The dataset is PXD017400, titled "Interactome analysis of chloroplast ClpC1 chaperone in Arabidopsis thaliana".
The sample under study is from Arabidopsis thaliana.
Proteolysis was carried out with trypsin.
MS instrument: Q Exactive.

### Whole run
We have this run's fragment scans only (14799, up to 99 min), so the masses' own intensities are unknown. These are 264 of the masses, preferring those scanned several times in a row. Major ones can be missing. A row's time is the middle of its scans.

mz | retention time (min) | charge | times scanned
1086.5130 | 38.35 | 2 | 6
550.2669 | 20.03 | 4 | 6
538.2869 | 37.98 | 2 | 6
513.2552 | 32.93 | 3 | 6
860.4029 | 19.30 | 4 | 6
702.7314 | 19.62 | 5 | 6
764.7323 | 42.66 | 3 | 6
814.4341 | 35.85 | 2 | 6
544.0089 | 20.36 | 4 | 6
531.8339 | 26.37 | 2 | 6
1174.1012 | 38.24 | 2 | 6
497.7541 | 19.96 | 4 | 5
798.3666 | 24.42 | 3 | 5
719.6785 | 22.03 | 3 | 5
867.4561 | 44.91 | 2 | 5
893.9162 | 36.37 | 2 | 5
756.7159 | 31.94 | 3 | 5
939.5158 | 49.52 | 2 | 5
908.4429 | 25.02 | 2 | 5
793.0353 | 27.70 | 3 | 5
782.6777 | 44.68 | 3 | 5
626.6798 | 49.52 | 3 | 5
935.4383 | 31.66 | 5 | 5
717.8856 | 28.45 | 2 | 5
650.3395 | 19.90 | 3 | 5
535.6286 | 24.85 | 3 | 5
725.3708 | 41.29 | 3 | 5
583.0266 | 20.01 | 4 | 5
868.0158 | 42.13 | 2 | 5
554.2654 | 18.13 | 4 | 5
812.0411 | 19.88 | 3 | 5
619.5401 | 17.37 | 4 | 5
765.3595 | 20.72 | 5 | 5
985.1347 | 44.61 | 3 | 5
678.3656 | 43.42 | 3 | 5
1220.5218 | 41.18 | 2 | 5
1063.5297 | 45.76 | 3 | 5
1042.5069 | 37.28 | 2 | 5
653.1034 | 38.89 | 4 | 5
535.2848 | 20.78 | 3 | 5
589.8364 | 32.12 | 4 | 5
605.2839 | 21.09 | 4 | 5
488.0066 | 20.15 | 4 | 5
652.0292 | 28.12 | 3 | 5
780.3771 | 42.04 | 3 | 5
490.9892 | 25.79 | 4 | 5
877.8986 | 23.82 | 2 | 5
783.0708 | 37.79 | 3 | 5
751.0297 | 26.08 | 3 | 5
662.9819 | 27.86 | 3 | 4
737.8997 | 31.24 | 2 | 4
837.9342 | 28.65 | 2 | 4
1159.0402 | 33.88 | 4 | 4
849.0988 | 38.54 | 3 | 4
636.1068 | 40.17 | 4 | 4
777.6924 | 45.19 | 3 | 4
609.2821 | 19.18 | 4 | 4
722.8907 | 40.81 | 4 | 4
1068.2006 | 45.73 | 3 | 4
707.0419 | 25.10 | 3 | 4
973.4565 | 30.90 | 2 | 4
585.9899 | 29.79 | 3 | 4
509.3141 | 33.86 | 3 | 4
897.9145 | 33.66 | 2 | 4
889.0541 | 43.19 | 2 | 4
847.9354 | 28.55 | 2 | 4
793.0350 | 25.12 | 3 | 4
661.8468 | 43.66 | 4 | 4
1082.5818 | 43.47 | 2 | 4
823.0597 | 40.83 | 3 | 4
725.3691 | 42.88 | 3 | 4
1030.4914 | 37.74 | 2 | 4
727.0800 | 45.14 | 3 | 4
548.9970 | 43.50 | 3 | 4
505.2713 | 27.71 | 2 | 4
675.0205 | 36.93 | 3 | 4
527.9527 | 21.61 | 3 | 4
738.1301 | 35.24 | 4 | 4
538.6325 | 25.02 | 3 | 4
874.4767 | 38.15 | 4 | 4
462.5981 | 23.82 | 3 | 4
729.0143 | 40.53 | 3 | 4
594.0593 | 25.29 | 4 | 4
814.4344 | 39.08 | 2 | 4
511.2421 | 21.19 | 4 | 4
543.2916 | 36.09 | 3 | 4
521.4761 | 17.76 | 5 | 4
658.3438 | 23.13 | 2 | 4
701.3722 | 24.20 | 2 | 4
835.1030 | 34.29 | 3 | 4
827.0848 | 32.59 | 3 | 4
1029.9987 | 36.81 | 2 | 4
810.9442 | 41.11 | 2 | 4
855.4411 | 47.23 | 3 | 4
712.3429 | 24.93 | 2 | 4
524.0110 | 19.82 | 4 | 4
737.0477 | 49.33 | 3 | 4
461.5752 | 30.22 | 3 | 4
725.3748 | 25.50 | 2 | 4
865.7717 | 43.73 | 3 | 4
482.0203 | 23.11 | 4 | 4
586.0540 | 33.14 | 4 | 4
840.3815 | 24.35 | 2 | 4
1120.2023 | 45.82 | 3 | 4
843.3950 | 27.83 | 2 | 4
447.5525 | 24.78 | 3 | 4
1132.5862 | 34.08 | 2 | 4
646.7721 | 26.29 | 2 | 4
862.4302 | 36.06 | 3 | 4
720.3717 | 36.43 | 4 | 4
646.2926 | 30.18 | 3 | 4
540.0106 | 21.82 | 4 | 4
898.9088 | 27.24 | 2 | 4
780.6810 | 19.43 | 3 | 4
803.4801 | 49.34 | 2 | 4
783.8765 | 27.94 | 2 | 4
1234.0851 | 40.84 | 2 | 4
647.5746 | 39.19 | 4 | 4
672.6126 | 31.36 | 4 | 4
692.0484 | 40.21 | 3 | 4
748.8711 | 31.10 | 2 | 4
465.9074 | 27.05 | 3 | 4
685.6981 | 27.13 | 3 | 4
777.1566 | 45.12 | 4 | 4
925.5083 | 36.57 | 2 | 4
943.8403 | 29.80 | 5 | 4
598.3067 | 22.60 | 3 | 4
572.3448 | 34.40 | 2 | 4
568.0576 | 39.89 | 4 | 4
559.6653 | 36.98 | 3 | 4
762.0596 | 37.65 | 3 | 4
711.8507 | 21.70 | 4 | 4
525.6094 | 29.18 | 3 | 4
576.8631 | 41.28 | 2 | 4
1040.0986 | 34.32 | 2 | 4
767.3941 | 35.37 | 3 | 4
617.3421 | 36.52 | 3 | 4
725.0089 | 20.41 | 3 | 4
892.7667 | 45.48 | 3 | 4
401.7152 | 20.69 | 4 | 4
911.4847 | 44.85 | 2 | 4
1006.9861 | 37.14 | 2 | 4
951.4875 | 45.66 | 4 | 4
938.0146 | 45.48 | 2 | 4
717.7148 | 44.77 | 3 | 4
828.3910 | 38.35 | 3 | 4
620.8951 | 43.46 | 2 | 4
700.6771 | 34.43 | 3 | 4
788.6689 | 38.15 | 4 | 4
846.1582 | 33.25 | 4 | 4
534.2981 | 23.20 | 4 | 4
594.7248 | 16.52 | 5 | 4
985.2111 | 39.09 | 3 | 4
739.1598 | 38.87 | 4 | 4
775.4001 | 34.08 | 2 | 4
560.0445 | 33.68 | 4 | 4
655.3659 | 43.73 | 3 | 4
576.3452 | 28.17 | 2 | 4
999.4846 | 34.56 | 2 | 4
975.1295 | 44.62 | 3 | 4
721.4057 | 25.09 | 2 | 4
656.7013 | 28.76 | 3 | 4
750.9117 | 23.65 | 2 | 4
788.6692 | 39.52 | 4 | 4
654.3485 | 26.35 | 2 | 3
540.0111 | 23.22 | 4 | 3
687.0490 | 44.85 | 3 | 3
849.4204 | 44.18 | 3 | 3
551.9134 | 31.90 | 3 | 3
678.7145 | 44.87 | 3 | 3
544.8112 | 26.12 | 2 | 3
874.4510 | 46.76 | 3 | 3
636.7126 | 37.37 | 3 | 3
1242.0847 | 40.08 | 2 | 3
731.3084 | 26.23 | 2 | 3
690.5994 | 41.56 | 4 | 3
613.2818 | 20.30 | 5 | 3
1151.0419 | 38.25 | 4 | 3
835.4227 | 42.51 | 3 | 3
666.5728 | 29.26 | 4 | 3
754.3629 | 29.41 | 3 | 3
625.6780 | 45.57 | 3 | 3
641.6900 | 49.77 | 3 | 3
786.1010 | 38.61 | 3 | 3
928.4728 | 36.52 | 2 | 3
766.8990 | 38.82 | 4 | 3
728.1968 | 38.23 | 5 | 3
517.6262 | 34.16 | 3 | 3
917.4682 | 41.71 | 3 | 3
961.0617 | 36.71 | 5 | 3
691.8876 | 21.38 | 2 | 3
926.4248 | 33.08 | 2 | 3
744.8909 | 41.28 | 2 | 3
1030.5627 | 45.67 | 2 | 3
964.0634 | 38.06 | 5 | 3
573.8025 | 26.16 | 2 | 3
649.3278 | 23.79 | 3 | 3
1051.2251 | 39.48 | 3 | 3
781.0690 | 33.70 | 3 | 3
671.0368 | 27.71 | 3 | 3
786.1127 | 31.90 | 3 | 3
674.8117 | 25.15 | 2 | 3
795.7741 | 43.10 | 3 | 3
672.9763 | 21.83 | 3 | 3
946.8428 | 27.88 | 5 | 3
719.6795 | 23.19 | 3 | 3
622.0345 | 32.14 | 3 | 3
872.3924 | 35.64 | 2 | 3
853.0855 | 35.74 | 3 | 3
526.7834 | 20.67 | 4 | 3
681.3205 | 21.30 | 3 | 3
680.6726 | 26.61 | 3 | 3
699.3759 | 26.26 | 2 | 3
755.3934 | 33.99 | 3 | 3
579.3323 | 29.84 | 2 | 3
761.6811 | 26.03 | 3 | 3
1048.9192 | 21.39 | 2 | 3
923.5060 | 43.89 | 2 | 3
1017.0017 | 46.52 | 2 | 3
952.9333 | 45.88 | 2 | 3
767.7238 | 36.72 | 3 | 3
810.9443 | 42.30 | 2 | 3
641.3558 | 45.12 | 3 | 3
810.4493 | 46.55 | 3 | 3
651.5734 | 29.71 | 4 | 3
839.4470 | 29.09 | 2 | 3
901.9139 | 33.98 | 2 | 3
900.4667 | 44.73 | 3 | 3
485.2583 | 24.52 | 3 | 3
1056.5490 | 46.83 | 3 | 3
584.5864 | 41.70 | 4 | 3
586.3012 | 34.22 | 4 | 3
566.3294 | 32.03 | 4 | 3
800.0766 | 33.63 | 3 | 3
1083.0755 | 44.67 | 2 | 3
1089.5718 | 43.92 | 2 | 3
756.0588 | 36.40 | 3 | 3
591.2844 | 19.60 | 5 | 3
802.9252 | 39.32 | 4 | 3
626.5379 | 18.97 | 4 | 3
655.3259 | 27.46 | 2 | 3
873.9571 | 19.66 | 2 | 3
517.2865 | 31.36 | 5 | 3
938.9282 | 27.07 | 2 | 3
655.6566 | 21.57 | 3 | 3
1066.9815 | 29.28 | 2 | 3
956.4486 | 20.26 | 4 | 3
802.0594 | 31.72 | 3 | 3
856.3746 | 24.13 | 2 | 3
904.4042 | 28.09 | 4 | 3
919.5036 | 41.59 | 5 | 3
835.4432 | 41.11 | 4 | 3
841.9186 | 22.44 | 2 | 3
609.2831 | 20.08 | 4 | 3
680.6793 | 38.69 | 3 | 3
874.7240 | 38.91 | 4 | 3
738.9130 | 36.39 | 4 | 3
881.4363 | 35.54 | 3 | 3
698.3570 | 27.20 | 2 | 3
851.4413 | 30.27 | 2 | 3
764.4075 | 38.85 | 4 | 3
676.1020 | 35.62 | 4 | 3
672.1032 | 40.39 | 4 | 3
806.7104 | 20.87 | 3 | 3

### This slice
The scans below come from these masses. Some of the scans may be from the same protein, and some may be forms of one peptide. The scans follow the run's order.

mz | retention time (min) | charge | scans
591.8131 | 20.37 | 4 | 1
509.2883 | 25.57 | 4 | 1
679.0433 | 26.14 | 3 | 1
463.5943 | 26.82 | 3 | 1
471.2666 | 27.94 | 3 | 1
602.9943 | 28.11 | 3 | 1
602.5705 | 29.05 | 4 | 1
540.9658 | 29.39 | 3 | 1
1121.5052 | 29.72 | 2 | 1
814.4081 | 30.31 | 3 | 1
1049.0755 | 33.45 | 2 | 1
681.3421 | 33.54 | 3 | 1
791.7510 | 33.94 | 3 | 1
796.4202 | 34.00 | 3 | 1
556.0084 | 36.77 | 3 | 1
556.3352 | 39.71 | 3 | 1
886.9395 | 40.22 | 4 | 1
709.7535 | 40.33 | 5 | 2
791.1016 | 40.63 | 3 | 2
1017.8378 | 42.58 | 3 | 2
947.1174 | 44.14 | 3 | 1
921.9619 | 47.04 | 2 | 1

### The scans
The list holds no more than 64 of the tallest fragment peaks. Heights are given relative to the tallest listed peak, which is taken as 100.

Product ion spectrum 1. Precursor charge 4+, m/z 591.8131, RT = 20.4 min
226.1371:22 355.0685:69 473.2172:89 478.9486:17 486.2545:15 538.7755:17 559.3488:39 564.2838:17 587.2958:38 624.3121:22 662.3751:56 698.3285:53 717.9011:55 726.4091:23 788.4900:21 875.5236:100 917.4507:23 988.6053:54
Best candidate: KPSC[Carbamidomethyl]PQQSQSTFLSTKPTTIK
Confidence in the match: 90%
Also possible: -
Source protein: hypothetical protein (AXX17_At2g31170, A0A178VQZ0)
Fragment annotation: b4 = 473.2172 | y5 = 559.3488 | y12^2 = 662.3751 | b6 = 698.3285 | y13-NH3^2 = 717.9011 | y13^2 = 726.4091 | y7 = 788.4900 | y8 = 875.5236 | y9 = 988.6053

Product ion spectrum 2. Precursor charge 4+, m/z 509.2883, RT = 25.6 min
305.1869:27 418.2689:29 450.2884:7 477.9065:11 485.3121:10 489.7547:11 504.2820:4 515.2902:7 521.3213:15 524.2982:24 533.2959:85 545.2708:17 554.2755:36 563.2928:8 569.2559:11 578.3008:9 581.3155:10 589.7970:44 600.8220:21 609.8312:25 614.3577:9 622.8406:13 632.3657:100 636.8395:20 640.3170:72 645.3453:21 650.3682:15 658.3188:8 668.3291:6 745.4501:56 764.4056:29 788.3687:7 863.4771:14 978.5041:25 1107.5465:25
Best candidate: VKGTVFKTDANGALVDISAK
Confidence in the match: 90%
Also possible: -
Source protein: Small ribosomal subunit protein bS1c (RPS1, Q93VC7)
Fragment annotation: y3 = 305.1869 | y4 = 418.2689 | b5 = 485.3121 | y5-H2O = 515.2902 | b10^2 = 524.2982 | y5 = 533.2959 | y12-H2O^2 = 578.3008 | b11^2 = 581.3155 | b12-H2O^2 = 600.8220 | b12^2 = 609.8312 | y6 = 632.3657 | b13-NH3^2 = 636.8395 | b13^2 = 645.3453 | y7 = 745.4501

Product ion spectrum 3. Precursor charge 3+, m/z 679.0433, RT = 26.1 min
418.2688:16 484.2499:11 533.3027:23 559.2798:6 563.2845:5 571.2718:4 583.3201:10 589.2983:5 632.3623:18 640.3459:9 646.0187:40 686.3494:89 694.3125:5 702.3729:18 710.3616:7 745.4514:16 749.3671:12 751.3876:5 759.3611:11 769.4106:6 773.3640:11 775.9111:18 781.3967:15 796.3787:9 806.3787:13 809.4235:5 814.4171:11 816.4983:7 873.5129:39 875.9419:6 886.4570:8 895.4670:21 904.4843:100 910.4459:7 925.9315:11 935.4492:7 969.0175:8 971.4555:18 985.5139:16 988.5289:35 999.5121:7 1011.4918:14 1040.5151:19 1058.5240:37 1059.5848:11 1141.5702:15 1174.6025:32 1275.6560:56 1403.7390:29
Compared with scan 2, this peptide measures about 0.98 Da heavier. Shared peaks include scan 2's y4, y5, y6 and y7.
Best candidate: VKGTVFKTDAN[Deamidated]GALVDISAK
Confidence in the match: 99%
Also possible: -
Source protein: Small ribosomal subunit protein bS1c (RPS1, Q93VC7)
Fragment annotation: y4 = 418.2688 | y5 = 533.3027 | y6 = 632.3623 | y19^3 = 646.0187 | b14^2 = 702.3729 | y7 = 745.4514 | y15^2 = 775.9111 | b16^2 = 809.4235 | y8 = 816.4983 | y9 = 873.5129 | y18-H2O^2 = 895.4670 | y18^2 = 904.4843 | y10 = 988.5289 | y11 = 1059.5848 | y12 = 1174.6025 | y13 = 1275.6560 | b14 = 1403.7390

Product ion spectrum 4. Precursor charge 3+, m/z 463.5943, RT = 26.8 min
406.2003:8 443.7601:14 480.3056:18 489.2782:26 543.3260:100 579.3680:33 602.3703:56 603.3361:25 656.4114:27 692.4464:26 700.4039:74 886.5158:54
Best candidate: IGNAFGNIIDAKR
Confidence in the match: 90%
Also possible: -
Source protein: Mitogen-activated protein kinase 11 (MPK11, Q9LMM5)
Fragment annotation: y8^2 = 443.7601 | y4 = 489.2782 | y5 = 602.3703 | y8 = 886.5158

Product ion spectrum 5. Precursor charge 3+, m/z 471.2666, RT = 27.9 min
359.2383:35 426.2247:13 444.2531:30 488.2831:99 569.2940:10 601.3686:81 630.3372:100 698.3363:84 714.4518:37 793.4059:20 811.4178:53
Best candidate: KVEDPELLEAIR
Confidence in the match: 90%
Also possible: -
Source protein: ACT domain-containing protein ACR11 (ACR11, Q9FZ47)
Fragment annotation: y3 = 359.2383 | y4 = 488.2831 | b5 = 569.2940 | y5 = 601.3686 | b6 = 698.3363 | y6 = 714.4518 | b7-H2O = 793.4059 | b7 = 811.4178

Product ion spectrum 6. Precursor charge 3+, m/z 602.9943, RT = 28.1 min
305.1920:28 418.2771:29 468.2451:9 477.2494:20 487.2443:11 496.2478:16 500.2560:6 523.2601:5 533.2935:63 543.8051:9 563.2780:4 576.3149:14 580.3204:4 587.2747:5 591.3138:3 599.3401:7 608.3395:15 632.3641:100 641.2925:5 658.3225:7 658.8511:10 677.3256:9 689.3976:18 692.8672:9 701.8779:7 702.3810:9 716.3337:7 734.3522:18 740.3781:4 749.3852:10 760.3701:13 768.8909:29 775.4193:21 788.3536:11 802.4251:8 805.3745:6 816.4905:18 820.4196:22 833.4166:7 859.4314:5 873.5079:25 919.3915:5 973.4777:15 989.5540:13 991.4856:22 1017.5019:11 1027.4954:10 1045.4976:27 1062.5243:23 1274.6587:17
Relative to scan 2, the neutral mass is about 227.16 Da lighter. Recurring here: that scan's y5 and y6. Moved by the same mass, divided by the ion's charge: scan 2's b12^2 to 496.2478 (b10^2 here).
Best candidate: GTVFKTDANGALVDISAK
Confidence in the match: 99%
Also possible: -
Source protein: Small ribosomal subunit protein bS1c (RPS1, Q93VC7)
Fragment annotation: b10-H2O^2 = 487.2443 | b10^2 = 496.2478 | y5 = 533.2935 | y6 = 632.3641 | y14^2 = 701.8779 | y14^2 13C = 702.3810 | b7 = 749.3852 | y15^2 = 775.4193 | y8 = 816.4905 | b8 = 820.4196 | y9 = 873.5079 | b10-H2O = 973.4777 | b10 = 991.4856 | b11-NH3 = 1045.4976 | b11 = 1062.5243

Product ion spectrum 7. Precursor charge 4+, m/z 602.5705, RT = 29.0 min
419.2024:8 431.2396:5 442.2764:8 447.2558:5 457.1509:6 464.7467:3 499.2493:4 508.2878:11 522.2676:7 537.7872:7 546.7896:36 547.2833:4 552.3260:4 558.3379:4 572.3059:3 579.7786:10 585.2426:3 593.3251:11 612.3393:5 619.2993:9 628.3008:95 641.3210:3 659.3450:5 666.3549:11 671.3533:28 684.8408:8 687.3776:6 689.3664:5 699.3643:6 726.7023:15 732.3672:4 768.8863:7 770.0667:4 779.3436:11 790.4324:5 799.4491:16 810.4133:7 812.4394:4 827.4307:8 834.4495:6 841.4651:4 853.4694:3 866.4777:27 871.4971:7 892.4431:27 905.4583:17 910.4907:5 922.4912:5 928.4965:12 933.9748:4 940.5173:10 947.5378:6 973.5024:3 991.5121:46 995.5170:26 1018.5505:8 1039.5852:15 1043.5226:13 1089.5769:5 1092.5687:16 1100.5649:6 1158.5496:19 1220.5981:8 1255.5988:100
Best candidate: VLQSLKDSPAIPDDEKYSFVR
Confidence in the match: 99%
Also possible: -
Source protein: transaldolase (At1g12230, F4IC59)
Fragment annotation: y10^3 = 419.2024 | y7^2 = 464.7467 | y4 = 508.2878 | y8^2 = 522.2676 | y9^2 = 579.7786 | y10-H2O^2 = 619.2993 | y10^2 = 628.3008 | y5 = 671.3533 | y11^2 = 684.8408 | y19^3 = 732.3672 | y13^2 = 768.8863 | y20^3 = 770.0667 | y6 = 799.4491 | b8-H2O = 853.4694 | b8 = 871.4971 | y7-H2O = 910.4907 | y7 = 928.4965 | y16^2 = 933.9748 | b10 = 1039.5852 | y8 = 1043.5226 | y9 = 1158.5496 | y10 = 1255.5988
Another precursor seems to contribute: IPESLTNIYR, 2+, precursor 603.33. Ions: y5 = 666.3549 | y7 = 866.4777 | y8 = 995.5170 | y9 = 1092.5687

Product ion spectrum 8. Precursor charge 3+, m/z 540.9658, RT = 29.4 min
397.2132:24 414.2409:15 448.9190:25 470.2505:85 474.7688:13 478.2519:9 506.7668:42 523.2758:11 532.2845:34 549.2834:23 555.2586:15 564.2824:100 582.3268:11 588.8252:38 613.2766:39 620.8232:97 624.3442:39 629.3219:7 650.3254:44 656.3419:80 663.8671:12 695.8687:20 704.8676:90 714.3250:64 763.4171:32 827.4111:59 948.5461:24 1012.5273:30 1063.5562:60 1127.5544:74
Best candidate: VLPALN[Deamidated]GKLTGM[Oxidation]SFR
Confidence in the match: 99%
Also possible: -
Source protein: Glyceraldehyde-3-phosphate dehydrogenase GAPC1, cytosolic (GAPC1, P25858)
Fragment annotation: y13^3 = 470.2505 | y9-CH4SO^2 = 474.7688 | y8^2 = 478.2519 | y9^2 = 506.7668 | y10-CH4SO^2 = 532.2845 | y5-CH4SO = 549.2834 | y10^2 = 564.2824 | internal-PALN[Deamidated]GK = 582.3268 | y11-CH4SO^2 = 588.8252 | y5 = 613.2766 | y11^2 = 620.8232 | y12-CH4SO^2 = 624.3442 | y6-CH4SO = 650.3254 | y12^2 = 656.3419 | y13-H2O^2 = 695.8687 | y13^2 = 704.8676 | y6 = 714.3250 | y7-CH4SO = 763.4171 | y7 = 827.4111 | y9 = 1012.5273 | y10-CH4SO = 1063.5562 | y10 = 1127.5544

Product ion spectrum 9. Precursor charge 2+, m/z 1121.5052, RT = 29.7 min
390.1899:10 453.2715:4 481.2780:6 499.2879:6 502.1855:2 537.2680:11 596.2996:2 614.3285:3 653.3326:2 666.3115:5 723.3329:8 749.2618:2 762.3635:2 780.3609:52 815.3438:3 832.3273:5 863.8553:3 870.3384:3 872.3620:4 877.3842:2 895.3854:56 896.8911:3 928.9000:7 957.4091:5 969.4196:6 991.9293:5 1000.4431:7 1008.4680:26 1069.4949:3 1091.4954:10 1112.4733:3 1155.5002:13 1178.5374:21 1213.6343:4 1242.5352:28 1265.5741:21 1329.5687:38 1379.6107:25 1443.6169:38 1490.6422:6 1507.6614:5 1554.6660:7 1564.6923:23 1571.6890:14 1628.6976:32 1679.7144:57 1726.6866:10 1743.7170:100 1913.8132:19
Best candidate: GLASGLN[Deamidated]GQNSSM[Oxidation]IDGGEFDGAK
Confidence in the match: 98%
Also possible: -
Source protein: Protochlorophyllide reductase C, chloroplastic (PORC, O48741)
Fragment annotation: b6-H2O = 481.2780 | b6 = 499.2879 | y5 = 537.2680 | b7-H2O = 596.2996 | b8-H2O = 653.3326 | y6 = 666.3115 | y7 = 723.3329 | y8 = 780.3609 | y17-NH3^2 = 863.8553 | y17^2 = 872.3620 | y9 = 895.3854 | y18^2 = 928.9000 | y19^2 = 957.4091 | y20-H2O^2 = 991.9293 | y10 = 1008.4680 | b12-H2O = 1069.4949 | y11 = 1155.5002 | y12-CH4SO = 1178.5374 | y12 = 1242.5352 | y13-CH4SO = 1265.5741 | y13 = 1329.5687 | y14-CH4SO = 1379.6107 | y14 = 1443.6169 | y15-CH4SO = 1507.6614 | y16-CH4SO = 1564.6923 | y15 = 1571.6890 | y16 = 1628.6976 | y17-CH4SO = 1679.7144 | y17-NH3 = 1726.6866 | y17 = 1743.7170 | y19 = 1913.8132

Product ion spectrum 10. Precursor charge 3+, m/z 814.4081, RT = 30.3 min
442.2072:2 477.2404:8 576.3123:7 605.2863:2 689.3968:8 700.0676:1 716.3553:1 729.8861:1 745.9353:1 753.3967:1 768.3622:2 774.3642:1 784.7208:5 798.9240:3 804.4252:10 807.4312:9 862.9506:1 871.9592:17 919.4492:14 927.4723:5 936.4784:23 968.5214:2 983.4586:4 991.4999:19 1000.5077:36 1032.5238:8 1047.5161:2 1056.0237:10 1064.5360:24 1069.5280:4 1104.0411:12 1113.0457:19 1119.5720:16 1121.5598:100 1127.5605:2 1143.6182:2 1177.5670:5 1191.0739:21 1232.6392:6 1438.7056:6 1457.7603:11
Best candidate: AQNQQEERPQLSLDDLVTSNR
Confidence in the match: 99%
Also possible: -
Source protein: Phosphoribosylaminoimidazole-succinocarboxamide synthase, chloroplastic (PUR7, P38025)
Fragment annotation: b4 = 442.2072 | y4 = 477.2404 | y5 = 576.3123 | b10^2 = 605.2863 | y6 = 689.3968 | y14-NH3^2 = 798.9240 | y7 = 804.4252 | y14^2 = 807.4312 | y15-H2O^2 = 862.9506 | y15^2 = 871.9592 | y8 = 919.4492 | y16-H2O^2 = 927.4723 | y16^2 = 936.4784 | y17-H2O^2 = 991.4999 | y17^2 = 1000.5077 | y9 = 1032.5238 | y18-NH3^2 = 1056.0237 | y18^2 = 1064.5360 | y19-NH3^2 = 1113.0457 | y10 = 1119.5720 | y19^2 = 1121.5598 | y11 = 1232.6392 | y13 = 1457.7603

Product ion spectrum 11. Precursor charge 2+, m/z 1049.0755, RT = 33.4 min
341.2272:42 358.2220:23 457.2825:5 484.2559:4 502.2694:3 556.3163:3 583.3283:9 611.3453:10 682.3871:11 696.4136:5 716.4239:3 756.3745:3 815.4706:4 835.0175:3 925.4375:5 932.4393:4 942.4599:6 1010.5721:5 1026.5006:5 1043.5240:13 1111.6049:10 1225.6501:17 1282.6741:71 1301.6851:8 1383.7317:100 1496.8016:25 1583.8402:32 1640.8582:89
Best candidate: MIIVGSITGNTNTLAGNVPPK
Confidence in the match: 99%
Also possible: -
Source protein: Protochlorophyllide reductase C, chloroplastic (PORC, O48741)
Fragment annotation: b3 = 358.2220 | b4 = 457.2825 | y11^2 = 556.3163 | b6-H2O = 583.3283 | y6 = 611.3453 | y7 = 682.3871 | b7-H2O = 696.4136 | b8 = 815.4706 | y10 = 1010.5721 | y11 = 1111.6049 | y12 = 1225.6501 | y13 = 1282.6741 | y14 = 1383.7317 | y15 = 1496.8016 | y16 = 1583.8402 | y17 = 1640.8582

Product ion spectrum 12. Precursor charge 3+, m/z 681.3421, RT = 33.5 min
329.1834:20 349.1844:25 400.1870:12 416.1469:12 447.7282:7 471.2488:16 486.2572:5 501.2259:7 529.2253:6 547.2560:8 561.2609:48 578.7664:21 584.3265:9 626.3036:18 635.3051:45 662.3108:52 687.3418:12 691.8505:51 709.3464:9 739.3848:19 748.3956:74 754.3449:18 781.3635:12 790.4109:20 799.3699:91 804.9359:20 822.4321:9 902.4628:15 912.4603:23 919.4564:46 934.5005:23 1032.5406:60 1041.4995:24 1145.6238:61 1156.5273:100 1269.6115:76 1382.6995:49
Best candidate: SSDGSILLIDEIHTPDSSR
Confidence in the match: 99%
Also possible: -
Source protein: Phosphoribosylaminoimidazole-succinocarboxamide synthase, chloroplastic (PUR7, P38025)
Fragment annotation: y3 = 349.1844 | y7^2 = 400.1870 | b5-H2O = 416.1469 | y8-H2O^2 = 447.7282 | internal-LIDE = 471.2488 | b6-H2O = 529.2253 | y5 = 561.2609 | y10^2 = 578.7664 | y11-H2O^2 = 626.3036 | y11^2 = 635.3051 | y6 = 662.3108 | y12^2 = 691.8505 | y13-H2O^2 = 739.3848 | y13^2 = 748.3956 | y7-H2O = 781.3635 | y7 = 799.3699 | y14^2 = 804.9359 | y8 = 912.4603 | y9 = 1041.4995 | y10 = 1156.5273 | y11 = 1269.6115 | y12 = 1382.6995

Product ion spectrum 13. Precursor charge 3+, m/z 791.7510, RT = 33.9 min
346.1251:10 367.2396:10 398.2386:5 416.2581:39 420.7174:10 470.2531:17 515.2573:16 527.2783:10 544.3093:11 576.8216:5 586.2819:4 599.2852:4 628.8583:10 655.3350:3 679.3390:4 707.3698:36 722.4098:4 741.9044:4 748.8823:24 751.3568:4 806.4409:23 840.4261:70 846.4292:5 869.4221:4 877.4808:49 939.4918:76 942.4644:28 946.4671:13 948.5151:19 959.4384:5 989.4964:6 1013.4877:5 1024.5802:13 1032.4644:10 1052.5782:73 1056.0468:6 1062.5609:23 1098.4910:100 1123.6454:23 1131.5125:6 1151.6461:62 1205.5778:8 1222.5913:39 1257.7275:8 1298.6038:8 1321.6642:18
Best candidate: RTEQPLDVLVC[Carbamidomethyl]NAAVYQPTAK
Confidence in the match: 99%
Also possible: -
Source protein: Protochlorophyllide reductase C, chloroplastic (PORC, O48741)
Fragment annotation: y4-H2O = 398.2386 | y4 = 416.2581 | b7^2 = 420.7174 | b8^2 = 470.2531 | b4 = 515.2573 | y5-NH3 = 527.2783 | y5 = 544.3093 | y6 = 707.3698 | b13^2 = 748.8823 | y7 = 806.4409 | b7 = 840.4261 | y8 = 877.4808 | b8 = 939.4918 | y9 = 948.5151 | a9 = 1024.5802 | b9 = 1052.5782 | y10 = 1062.5609 | a10 = 1123.6454 | b10 = 1151.6461 | y11-NH3 = 1205.5778 | y11 = 1222.5913 | y12 = 1321.6642

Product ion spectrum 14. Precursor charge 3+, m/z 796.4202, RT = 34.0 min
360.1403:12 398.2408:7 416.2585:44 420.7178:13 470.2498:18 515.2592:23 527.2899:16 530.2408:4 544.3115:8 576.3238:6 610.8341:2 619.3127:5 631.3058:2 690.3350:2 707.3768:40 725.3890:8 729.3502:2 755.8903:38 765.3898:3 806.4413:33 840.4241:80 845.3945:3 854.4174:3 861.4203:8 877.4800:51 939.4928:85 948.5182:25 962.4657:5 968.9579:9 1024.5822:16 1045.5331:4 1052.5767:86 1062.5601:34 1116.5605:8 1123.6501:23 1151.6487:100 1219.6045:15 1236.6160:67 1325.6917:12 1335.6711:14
Compared with scan 13, this peptide measures about 14.01 Da heavier. Recurring here: scan 13's b9, b10, y5, y6, y7, y8, y9 and y10. Moved by the same mass, divided by the ion's charge: that scan's b13^2 to 755.8903, y11 to 1236.6160, y12 to 1335.6711.
Best candidate: RTEQPLDVLVC[Propionamide]NAAVYQPTAK
Confidence in the match: 90%
Also possible: -
Source protein: Protochlorophyllide reductase C, chloroplastic (PORC, O48741)
Fragment annotation: y4-H2O = 398.2408 | b7^2 = 420.7178 | b8^2 = 470.2498 | b4 = 515.2592 | y5-NH3 = 527.2899 | y5 = 544.3115 | b10^2 = 576.3238 | y6 = 707.3768 | b13^2 = 755.8903 | y7 = 806.4413 | b7 = 840.4241 | y8 = 877.4800 | b8 = 939.4928 | y9 = 948.5182 | a9 = 1024.5822 | y10-NH3 = 1045.5331 | b9 = 1052.5767 | y10 = 1062.5601 | a10 = 1123.6501 | b10 = 1151.6487 | y11 = 1236.6160 | b11 = 1325.6917 | y12 = 1335.6711

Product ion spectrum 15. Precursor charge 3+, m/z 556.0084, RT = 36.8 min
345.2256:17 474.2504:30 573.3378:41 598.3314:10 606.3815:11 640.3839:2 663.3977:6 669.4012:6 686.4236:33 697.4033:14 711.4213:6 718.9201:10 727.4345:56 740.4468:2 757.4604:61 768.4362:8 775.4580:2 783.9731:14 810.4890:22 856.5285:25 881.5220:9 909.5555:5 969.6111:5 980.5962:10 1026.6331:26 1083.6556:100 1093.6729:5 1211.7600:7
Best candidate: VIGANKGGLVALVEGLR
Confidence in the match: 99%
Also possible: -
Source protein: Small ribosomal subunit protein bS1c (RPS1, Q93VC7)
Fragment annotation: y3 = 345.2256 | y5 = 573.3378 | y12^2 = 606.3815 | b7 = 640.3839 | y13^2 = 663.3977 | y6-NH3 = 669.4012 | y6 = 686.4236 | b8 = 697.4033 | y15-NH3^2 = 718.9201 | y15^2 = 727.4345 | y7 = 757.4604 | y16-NH3^2 = 775.4580 | y16^2 = 783.9731 | b9 = 810.4890 | y8 = 856.5285 | b10 = 909.5555 | y9 = 969.6111 | b11 = 980.5962 | y10 = 1026.6331 | y11 = 1083.6556 | b12 = 1093.6729 | y12 = 1211.7600

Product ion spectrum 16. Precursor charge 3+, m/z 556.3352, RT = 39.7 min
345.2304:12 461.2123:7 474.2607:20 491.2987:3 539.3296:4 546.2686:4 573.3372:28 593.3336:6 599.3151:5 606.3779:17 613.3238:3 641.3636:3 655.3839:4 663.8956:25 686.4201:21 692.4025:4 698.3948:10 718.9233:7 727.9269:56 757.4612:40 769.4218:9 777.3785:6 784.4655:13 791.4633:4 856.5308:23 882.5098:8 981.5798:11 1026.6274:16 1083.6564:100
Relative to scan 15, this peptide measures about 0.98 Da heavier. Shared peaks include scan 15's y3, y5, y6, y7, y8, y10, y11 and y12^2. Shifted by that mass, divided by the ion's charge: scan 15's b7 to 641.3636, b8 to 698.3948, b11 to 981.5798, y13^2 to 663.8956, y15^2 to 727.9269.
Best candidate: VIGAN[Deamidated]KGGLVALVEGLR
Confidence in the match: 98%
Also possible: -
Source protein: Small ribosomal subunit protein bS1c (RPS1, Q93VC7)
Fragment annotation: y3 = 345.2304 | y4 = 474.2607 | b11^2 = 491.2987 | b12-NH3^2 = 539.3296 | y5 = 573.3372 | y12^2 = 606.3779 | b7 = 641.3636 | y13-NH3^2 = 655.3839 | y13^2 = 663.8956 | y6 = 686.4201 | b8 = 698.3948 | y15-H2O^2 = 718.9233 | y15^2 = 727.9269 | y7 = 757.4612 | y16^2 = 784.4655 | y8 = 856.5308 | b11 = 981.5798 | y10 = 1026.6274 | y11 = 1083.6564

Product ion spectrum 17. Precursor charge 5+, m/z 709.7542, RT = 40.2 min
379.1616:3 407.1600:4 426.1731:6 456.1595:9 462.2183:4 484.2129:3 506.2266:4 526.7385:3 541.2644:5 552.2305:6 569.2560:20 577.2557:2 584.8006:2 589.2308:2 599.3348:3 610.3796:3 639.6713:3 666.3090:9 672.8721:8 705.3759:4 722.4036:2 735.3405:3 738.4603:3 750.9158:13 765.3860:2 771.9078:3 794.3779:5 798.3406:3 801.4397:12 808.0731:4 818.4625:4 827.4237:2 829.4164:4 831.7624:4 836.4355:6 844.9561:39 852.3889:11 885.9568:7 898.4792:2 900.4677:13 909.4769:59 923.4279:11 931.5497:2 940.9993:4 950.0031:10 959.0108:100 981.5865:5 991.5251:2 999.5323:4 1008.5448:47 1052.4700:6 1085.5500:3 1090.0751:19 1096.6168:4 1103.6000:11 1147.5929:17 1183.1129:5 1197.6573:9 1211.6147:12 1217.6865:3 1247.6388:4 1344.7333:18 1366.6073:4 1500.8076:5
Best candidate: NPEDIPWAEAGADYVVESTGVFTDKDKAAAHLK
Confidence in the match: 99%
Also possible: -
Source protein: Glyceraldehyde-3-phosphate dehydrogenase GAPC1, cytosolic (GAPC1, P25858)
Fragment annotation: internal-GADY = 407.1600 | a5 = 541.2644 | b5-NH3 = 552.2305 | b5 = 569.2560 | y11^2 = 599.3348 | y18^3 = 639.6713 | b6 = 666.3090 | y12^2 = 672.8721 | y13^2 = 722.4036 | y7 = 738.4603 | y14^2 = 750.9158 | y21^3 = 765.3860 | y15^2 = 801.4397 | y23^3 = 808.0731 | y24^3 = 831.7624 | y16-NH3^2 = 836.4355 | y16^2 = 844.9561 | b7 = 852.3889 | y17-H2O^2 = 900.4677 | y17^2 = 909.4769 | b8 = 923.4279 | y18-H2O^2 = 950.0031 | y18^2 = 959.0108 | y9 = 981.5865 | y19-H2O^2 = 999.5323 | y19^2 = 1008.5448 | b9 = 1052.4700 | y20^2 = 1090.0751 | y10 = 1096.6168 | y21^2 = 1147.5929 | y22^2 = 1183.1129 | y11 = 1197.6573 | y23^2 = 1211.6147 | y12 = 1344.7333 | b13 = 1366.6073 | y14 = 1500.8076

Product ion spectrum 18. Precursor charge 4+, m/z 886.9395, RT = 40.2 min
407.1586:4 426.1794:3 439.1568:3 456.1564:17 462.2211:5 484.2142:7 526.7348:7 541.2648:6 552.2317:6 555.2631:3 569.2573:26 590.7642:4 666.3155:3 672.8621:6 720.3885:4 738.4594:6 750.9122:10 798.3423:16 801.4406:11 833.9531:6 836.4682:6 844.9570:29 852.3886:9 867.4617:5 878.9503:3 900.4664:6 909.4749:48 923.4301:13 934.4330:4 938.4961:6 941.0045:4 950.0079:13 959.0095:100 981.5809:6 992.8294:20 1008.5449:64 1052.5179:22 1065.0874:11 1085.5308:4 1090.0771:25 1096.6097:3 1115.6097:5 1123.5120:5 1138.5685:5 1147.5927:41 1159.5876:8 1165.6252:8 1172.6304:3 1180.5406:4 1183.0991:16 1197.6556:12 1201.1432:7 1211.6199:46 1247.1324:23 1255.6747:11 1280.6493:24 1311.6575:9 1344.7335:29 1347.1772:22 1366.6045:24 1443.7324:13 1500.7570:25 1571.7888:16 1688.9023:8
Same neutral mass as scan 17, at another charge and at about the same time. Shared peaks include scan 17's y16^2, y17^2, y18^2, y19^2, y20^2, y21^2, y22^2 and y23^2.
Best candidate: NPEDIPWAEAGADYVVESTGVFTDKDKAAAHLK
Confidence in the match: 98%
Also possible: -
Source protein: Glyceraldehyde-3-phosphate dehydrogenase GAPC1, cytosolic (GAPC1, P25858)
Fragment annotation: internal-GADY = 407.1586 | a5 = 541.2648 | b5-NH3 = 552.2317 | b5 = 569.2573 | b6 = 666.3155 | y12^2 = 672.8621 | y7 = 738.4594 | y14^2 = 750.9122 | y15^2 = 801.4406 | y8-NH3 = 836.4682 | y16^2 = 844.9570 | b7 = 852.3886 | y17-H2O^2 = 900.4664 | y17^2 = 909.4749 | b8 = 923.4301 | y18-H2O^2 = 950.0079 | y18^2 = 959.0095 | y9 = 981.5809 | y28^3 = 992.8294 | y19^2 = 1008.5449 | y20^2 = 1090.0771 | y10 = 1096.6097 | b10 = 1123.5120 | y21-H2O^2 = 1138.5685 | y21^2 = 1147.5927 | b11 = 1180.5406 | y22^2 = 1183.0991 | y11 = 1197.6556 | y23^2 = 1211.6199 | y24^2 = 1247.1324 | y25^2 = 1311.6575 | y12 = 1344.7335 | y26^2 = 1347.1772 | b13 = 1366.6045 | y16 = 1688.9023

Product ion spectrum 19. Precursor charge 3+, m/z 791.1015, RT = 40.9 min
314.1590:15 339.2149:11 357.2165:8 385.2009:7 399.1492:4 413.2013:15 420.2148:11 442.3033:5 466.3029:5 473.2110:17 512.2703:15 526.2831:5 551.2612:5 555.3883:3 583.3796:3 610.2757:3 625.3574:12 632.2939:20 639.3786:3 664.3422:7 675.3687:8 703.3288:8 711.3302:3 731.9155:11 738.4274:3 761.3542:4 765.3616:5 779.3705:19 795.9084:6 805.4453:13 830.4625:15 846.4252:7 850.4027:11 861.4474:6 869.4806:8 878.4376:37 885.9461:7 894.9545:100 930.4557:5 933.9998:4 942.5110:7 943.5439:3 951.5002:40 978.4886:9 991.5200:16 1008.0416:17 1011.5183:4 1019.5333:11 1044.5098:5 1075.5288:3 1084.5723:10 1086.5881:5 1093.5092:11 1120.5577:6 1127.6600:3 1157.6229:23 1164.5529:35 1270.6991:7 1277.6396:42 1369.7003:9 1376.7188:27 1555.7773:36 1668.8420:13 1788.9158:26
Best candidate: GVSLLLPTDVVIADKFAPDAN[Deamidated]SK
Confidence in the match: 95%
Also possible: -
Source protein: Phosphoglycerate kinase 2, chloroplastic (At1g56190, P50318) (or a close relative)
Fragment annotation: b4 = 357.2165 | internal-PDAN[Deamidated] = 399.1492 | internal-PTDV = 413.2013 | y4 = 420.2148 | internal-PTDVV = 512.2703 | a6 = 555.3883 | b6 = 583.3796 | internal-PTDVVI = 625.3574 | y6 = 632.2939 | y7 = 703.3288 | y15^2 = 795.9084 | y16^2 = 846.4252 | y8 = 850.4027 | y17-H2O^2 = 885.9461 | y17^2 = 894.9545 | y18^2 = 951.5002 | y9 = 978.4886 | y19^2 = 1008.0416 | y10 = 1093.5092 | y22^2 = 1157.6229 | y11 = 1164.5529 | y12 = 1277.6396 | y13 = 1376.7188 | y17 = 1788.9158

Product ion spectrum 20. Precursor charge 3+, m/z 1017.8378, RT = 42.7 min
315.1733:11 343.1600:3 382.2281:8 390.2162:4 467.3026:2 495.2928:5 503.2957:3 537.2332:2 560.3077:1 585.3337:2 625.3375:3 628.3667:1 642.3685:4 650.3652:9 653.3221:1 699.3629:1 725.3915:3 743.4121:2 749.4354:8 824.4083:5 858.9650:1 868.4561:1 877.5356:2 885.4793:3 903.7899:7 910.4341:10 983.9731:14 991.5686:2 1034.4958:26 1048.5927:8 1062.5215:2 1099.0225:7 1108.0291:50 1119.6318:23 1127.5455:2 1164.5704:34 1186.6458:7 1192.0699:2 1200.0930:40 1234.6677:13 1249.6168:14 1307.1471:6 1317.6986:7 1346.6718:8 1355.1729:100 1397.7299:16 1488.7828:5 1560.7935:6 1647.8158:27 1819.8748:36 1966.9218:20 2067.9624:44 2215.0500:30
Best candidate: unknown

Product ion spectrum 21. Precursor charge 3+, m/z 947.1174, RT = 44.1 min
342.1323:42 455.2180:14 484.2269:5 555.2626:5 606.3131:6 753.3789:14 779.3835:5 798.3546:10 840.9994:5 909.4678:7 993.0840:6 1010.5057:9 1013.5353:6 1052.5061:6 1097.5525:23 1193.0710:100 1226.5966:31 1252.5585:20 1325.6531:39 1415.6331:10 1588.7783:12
Best candidate: PEDIPWAEAGADYVVESTGVFTDKDK
Confidence in the match: 90%
Also possible: -
Source protein: Glyceraldehyde-3-phosphate dehydrogenase GAPC1, cytosolic (GAPC1, P25858)
Fragment annotation: b3 = 342.1323 | b4 = 455.2180 | internal-PWAEA = 555.2626 | y5 = 606.3131 | y6 = 753.3789 | y8 = 909.4678 | y9 = 1010.5057 | y10 = 1097.5525 | y22^2 = 1193.0710 | y11 = 1226.5966 | b12 = 1252.5585 | y12 = 1325.6531 | b13 = 1415.6331

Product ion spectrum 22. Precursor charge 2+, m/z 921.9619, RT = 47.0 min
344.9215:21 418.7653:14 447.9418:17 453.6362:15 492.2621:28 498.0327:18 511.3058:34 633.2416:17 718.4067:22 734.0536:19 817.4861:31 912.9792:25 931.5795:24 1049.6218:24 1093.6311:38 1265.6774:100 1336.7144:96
Best candidate: DIYDAGDYLVLITTDR
Confidence in the match: 90%
Also possible: -
Source protein: Phosphoribosylaminoimidazole-succinocarboxamide synthase, chloroplastic (PUR7, P38025)
Fragment annotation: y6 = 718.4067 | y7 = 817.4861 | y9 = 1093.6311 | y11 = 1265.6774 | y12 = 1336.7144

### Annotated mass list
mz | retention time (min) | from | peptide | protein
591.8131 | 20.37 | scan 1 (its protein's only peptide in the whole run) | KPSC[Carbamidomethyl]PQQSQSTFLSTKPTTIK | hypothetical protein (A0A178VQZ0) (rests on one peptide)
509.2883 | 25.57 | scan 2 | VKGTVFKTDANGALVDISAK | RPS1
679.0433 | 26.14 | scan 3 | VKGTVFKTDAN[Deamidated]GALVDISAK | RPS1
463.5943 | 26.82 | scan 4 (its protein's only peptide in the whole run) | IGNAFGNIIDAKR | MPK11 (rests on one peptide)
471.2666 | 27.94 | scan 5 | KVEDPELLEAIR | ACR11
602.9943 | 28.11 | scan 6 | GTVFKTDANGALVDISAK | RPS1
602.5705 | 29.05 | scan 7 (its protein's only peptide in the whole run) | VLQSLKDSPAIPDDEKYSFVR | transaldolase (F4IC59) (rests on one peptide)
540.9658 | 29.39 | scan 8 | VLPALN[Deamidated]GKLTGM[Oxidation]SFR | GAPC1
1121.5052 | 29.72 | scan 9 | GLASGLN[Deamidated]GQNSSM[Oxidation]IDGGEFDGAK | PORC
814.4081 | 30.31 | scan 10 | AQNQQEERPQLSLDDLVTSNR | PUR7
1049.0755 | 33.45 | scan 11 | MIIVGSITGNTNTLAGNVPPK | PORC
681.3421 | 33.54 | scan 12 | SSDGSILLIDEIHTPDSSR | PUR7
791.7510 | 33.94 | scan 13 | RTEQPLDVLVC[Carbamidomethyl]NAAVYQPTAK | PORC
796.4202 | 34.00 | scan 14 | RTEQPLDVLVC[Propionamide]NAAVYQPTAK | PORC
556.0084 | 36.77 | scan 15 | VIGANKGGLVALVEGLR | RPS1
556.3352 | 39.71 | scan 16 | VIGAN[Deamidated]KGGLVALVEGLR | RPS1
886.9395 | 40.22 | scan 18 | NPEDIPWAEAGADYVVESTGVFTDKDKAAAHLK | GAPC1
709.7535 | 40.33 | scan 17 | NPEDIPWAEAGADYVVESTGVFTDKDKAAAHLK | GAPC1
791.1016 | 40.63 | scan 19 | GVSLLLPTDVVIADKFAPDAN[Deamidated]SK | At1g56190 (or a close relative)
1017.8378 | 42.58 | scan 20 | unassigned | -
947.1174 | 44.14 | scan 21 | PEDIPWAEAGADYVVESTGVFTDKDK | GAPC1
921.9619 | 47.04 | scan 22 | DIYDAGDYLVLITTDR | PUR7

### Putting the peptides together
- Scans 2, 3, 6, 15 and 16: 3 peptides of Small ribosomal subunit protein bS1c (RPS1, Q93VC7). These scans cover residues 102-121 and 194-210 of its 416 residues.
- Scans 8, 17, 18 and 21: 3 peptides of Glyceraldehyde-3-phosphate dehydrogenase GAPC1, cytosolic (GAPC1, P25858). These scans cover residues 85-117 and 224-238 of its 338 residues.
- Scans 9, 11, 13 and 14: 3 peptides of Protochlorophyllide reductase C, chloroplastic (PORC, O48741). These scans cover residues 163-183, 224-244 and 252-274 of its 401 residues.
- Scans 10, 12 and 22: 3 peptides of Phosphoribosylaminoimidazole-succinocarboxamide synthase, chloroplastic (PUR7, P38025). These scans cover residues 58-78, 116-131 and 298-316 of its 411 residues.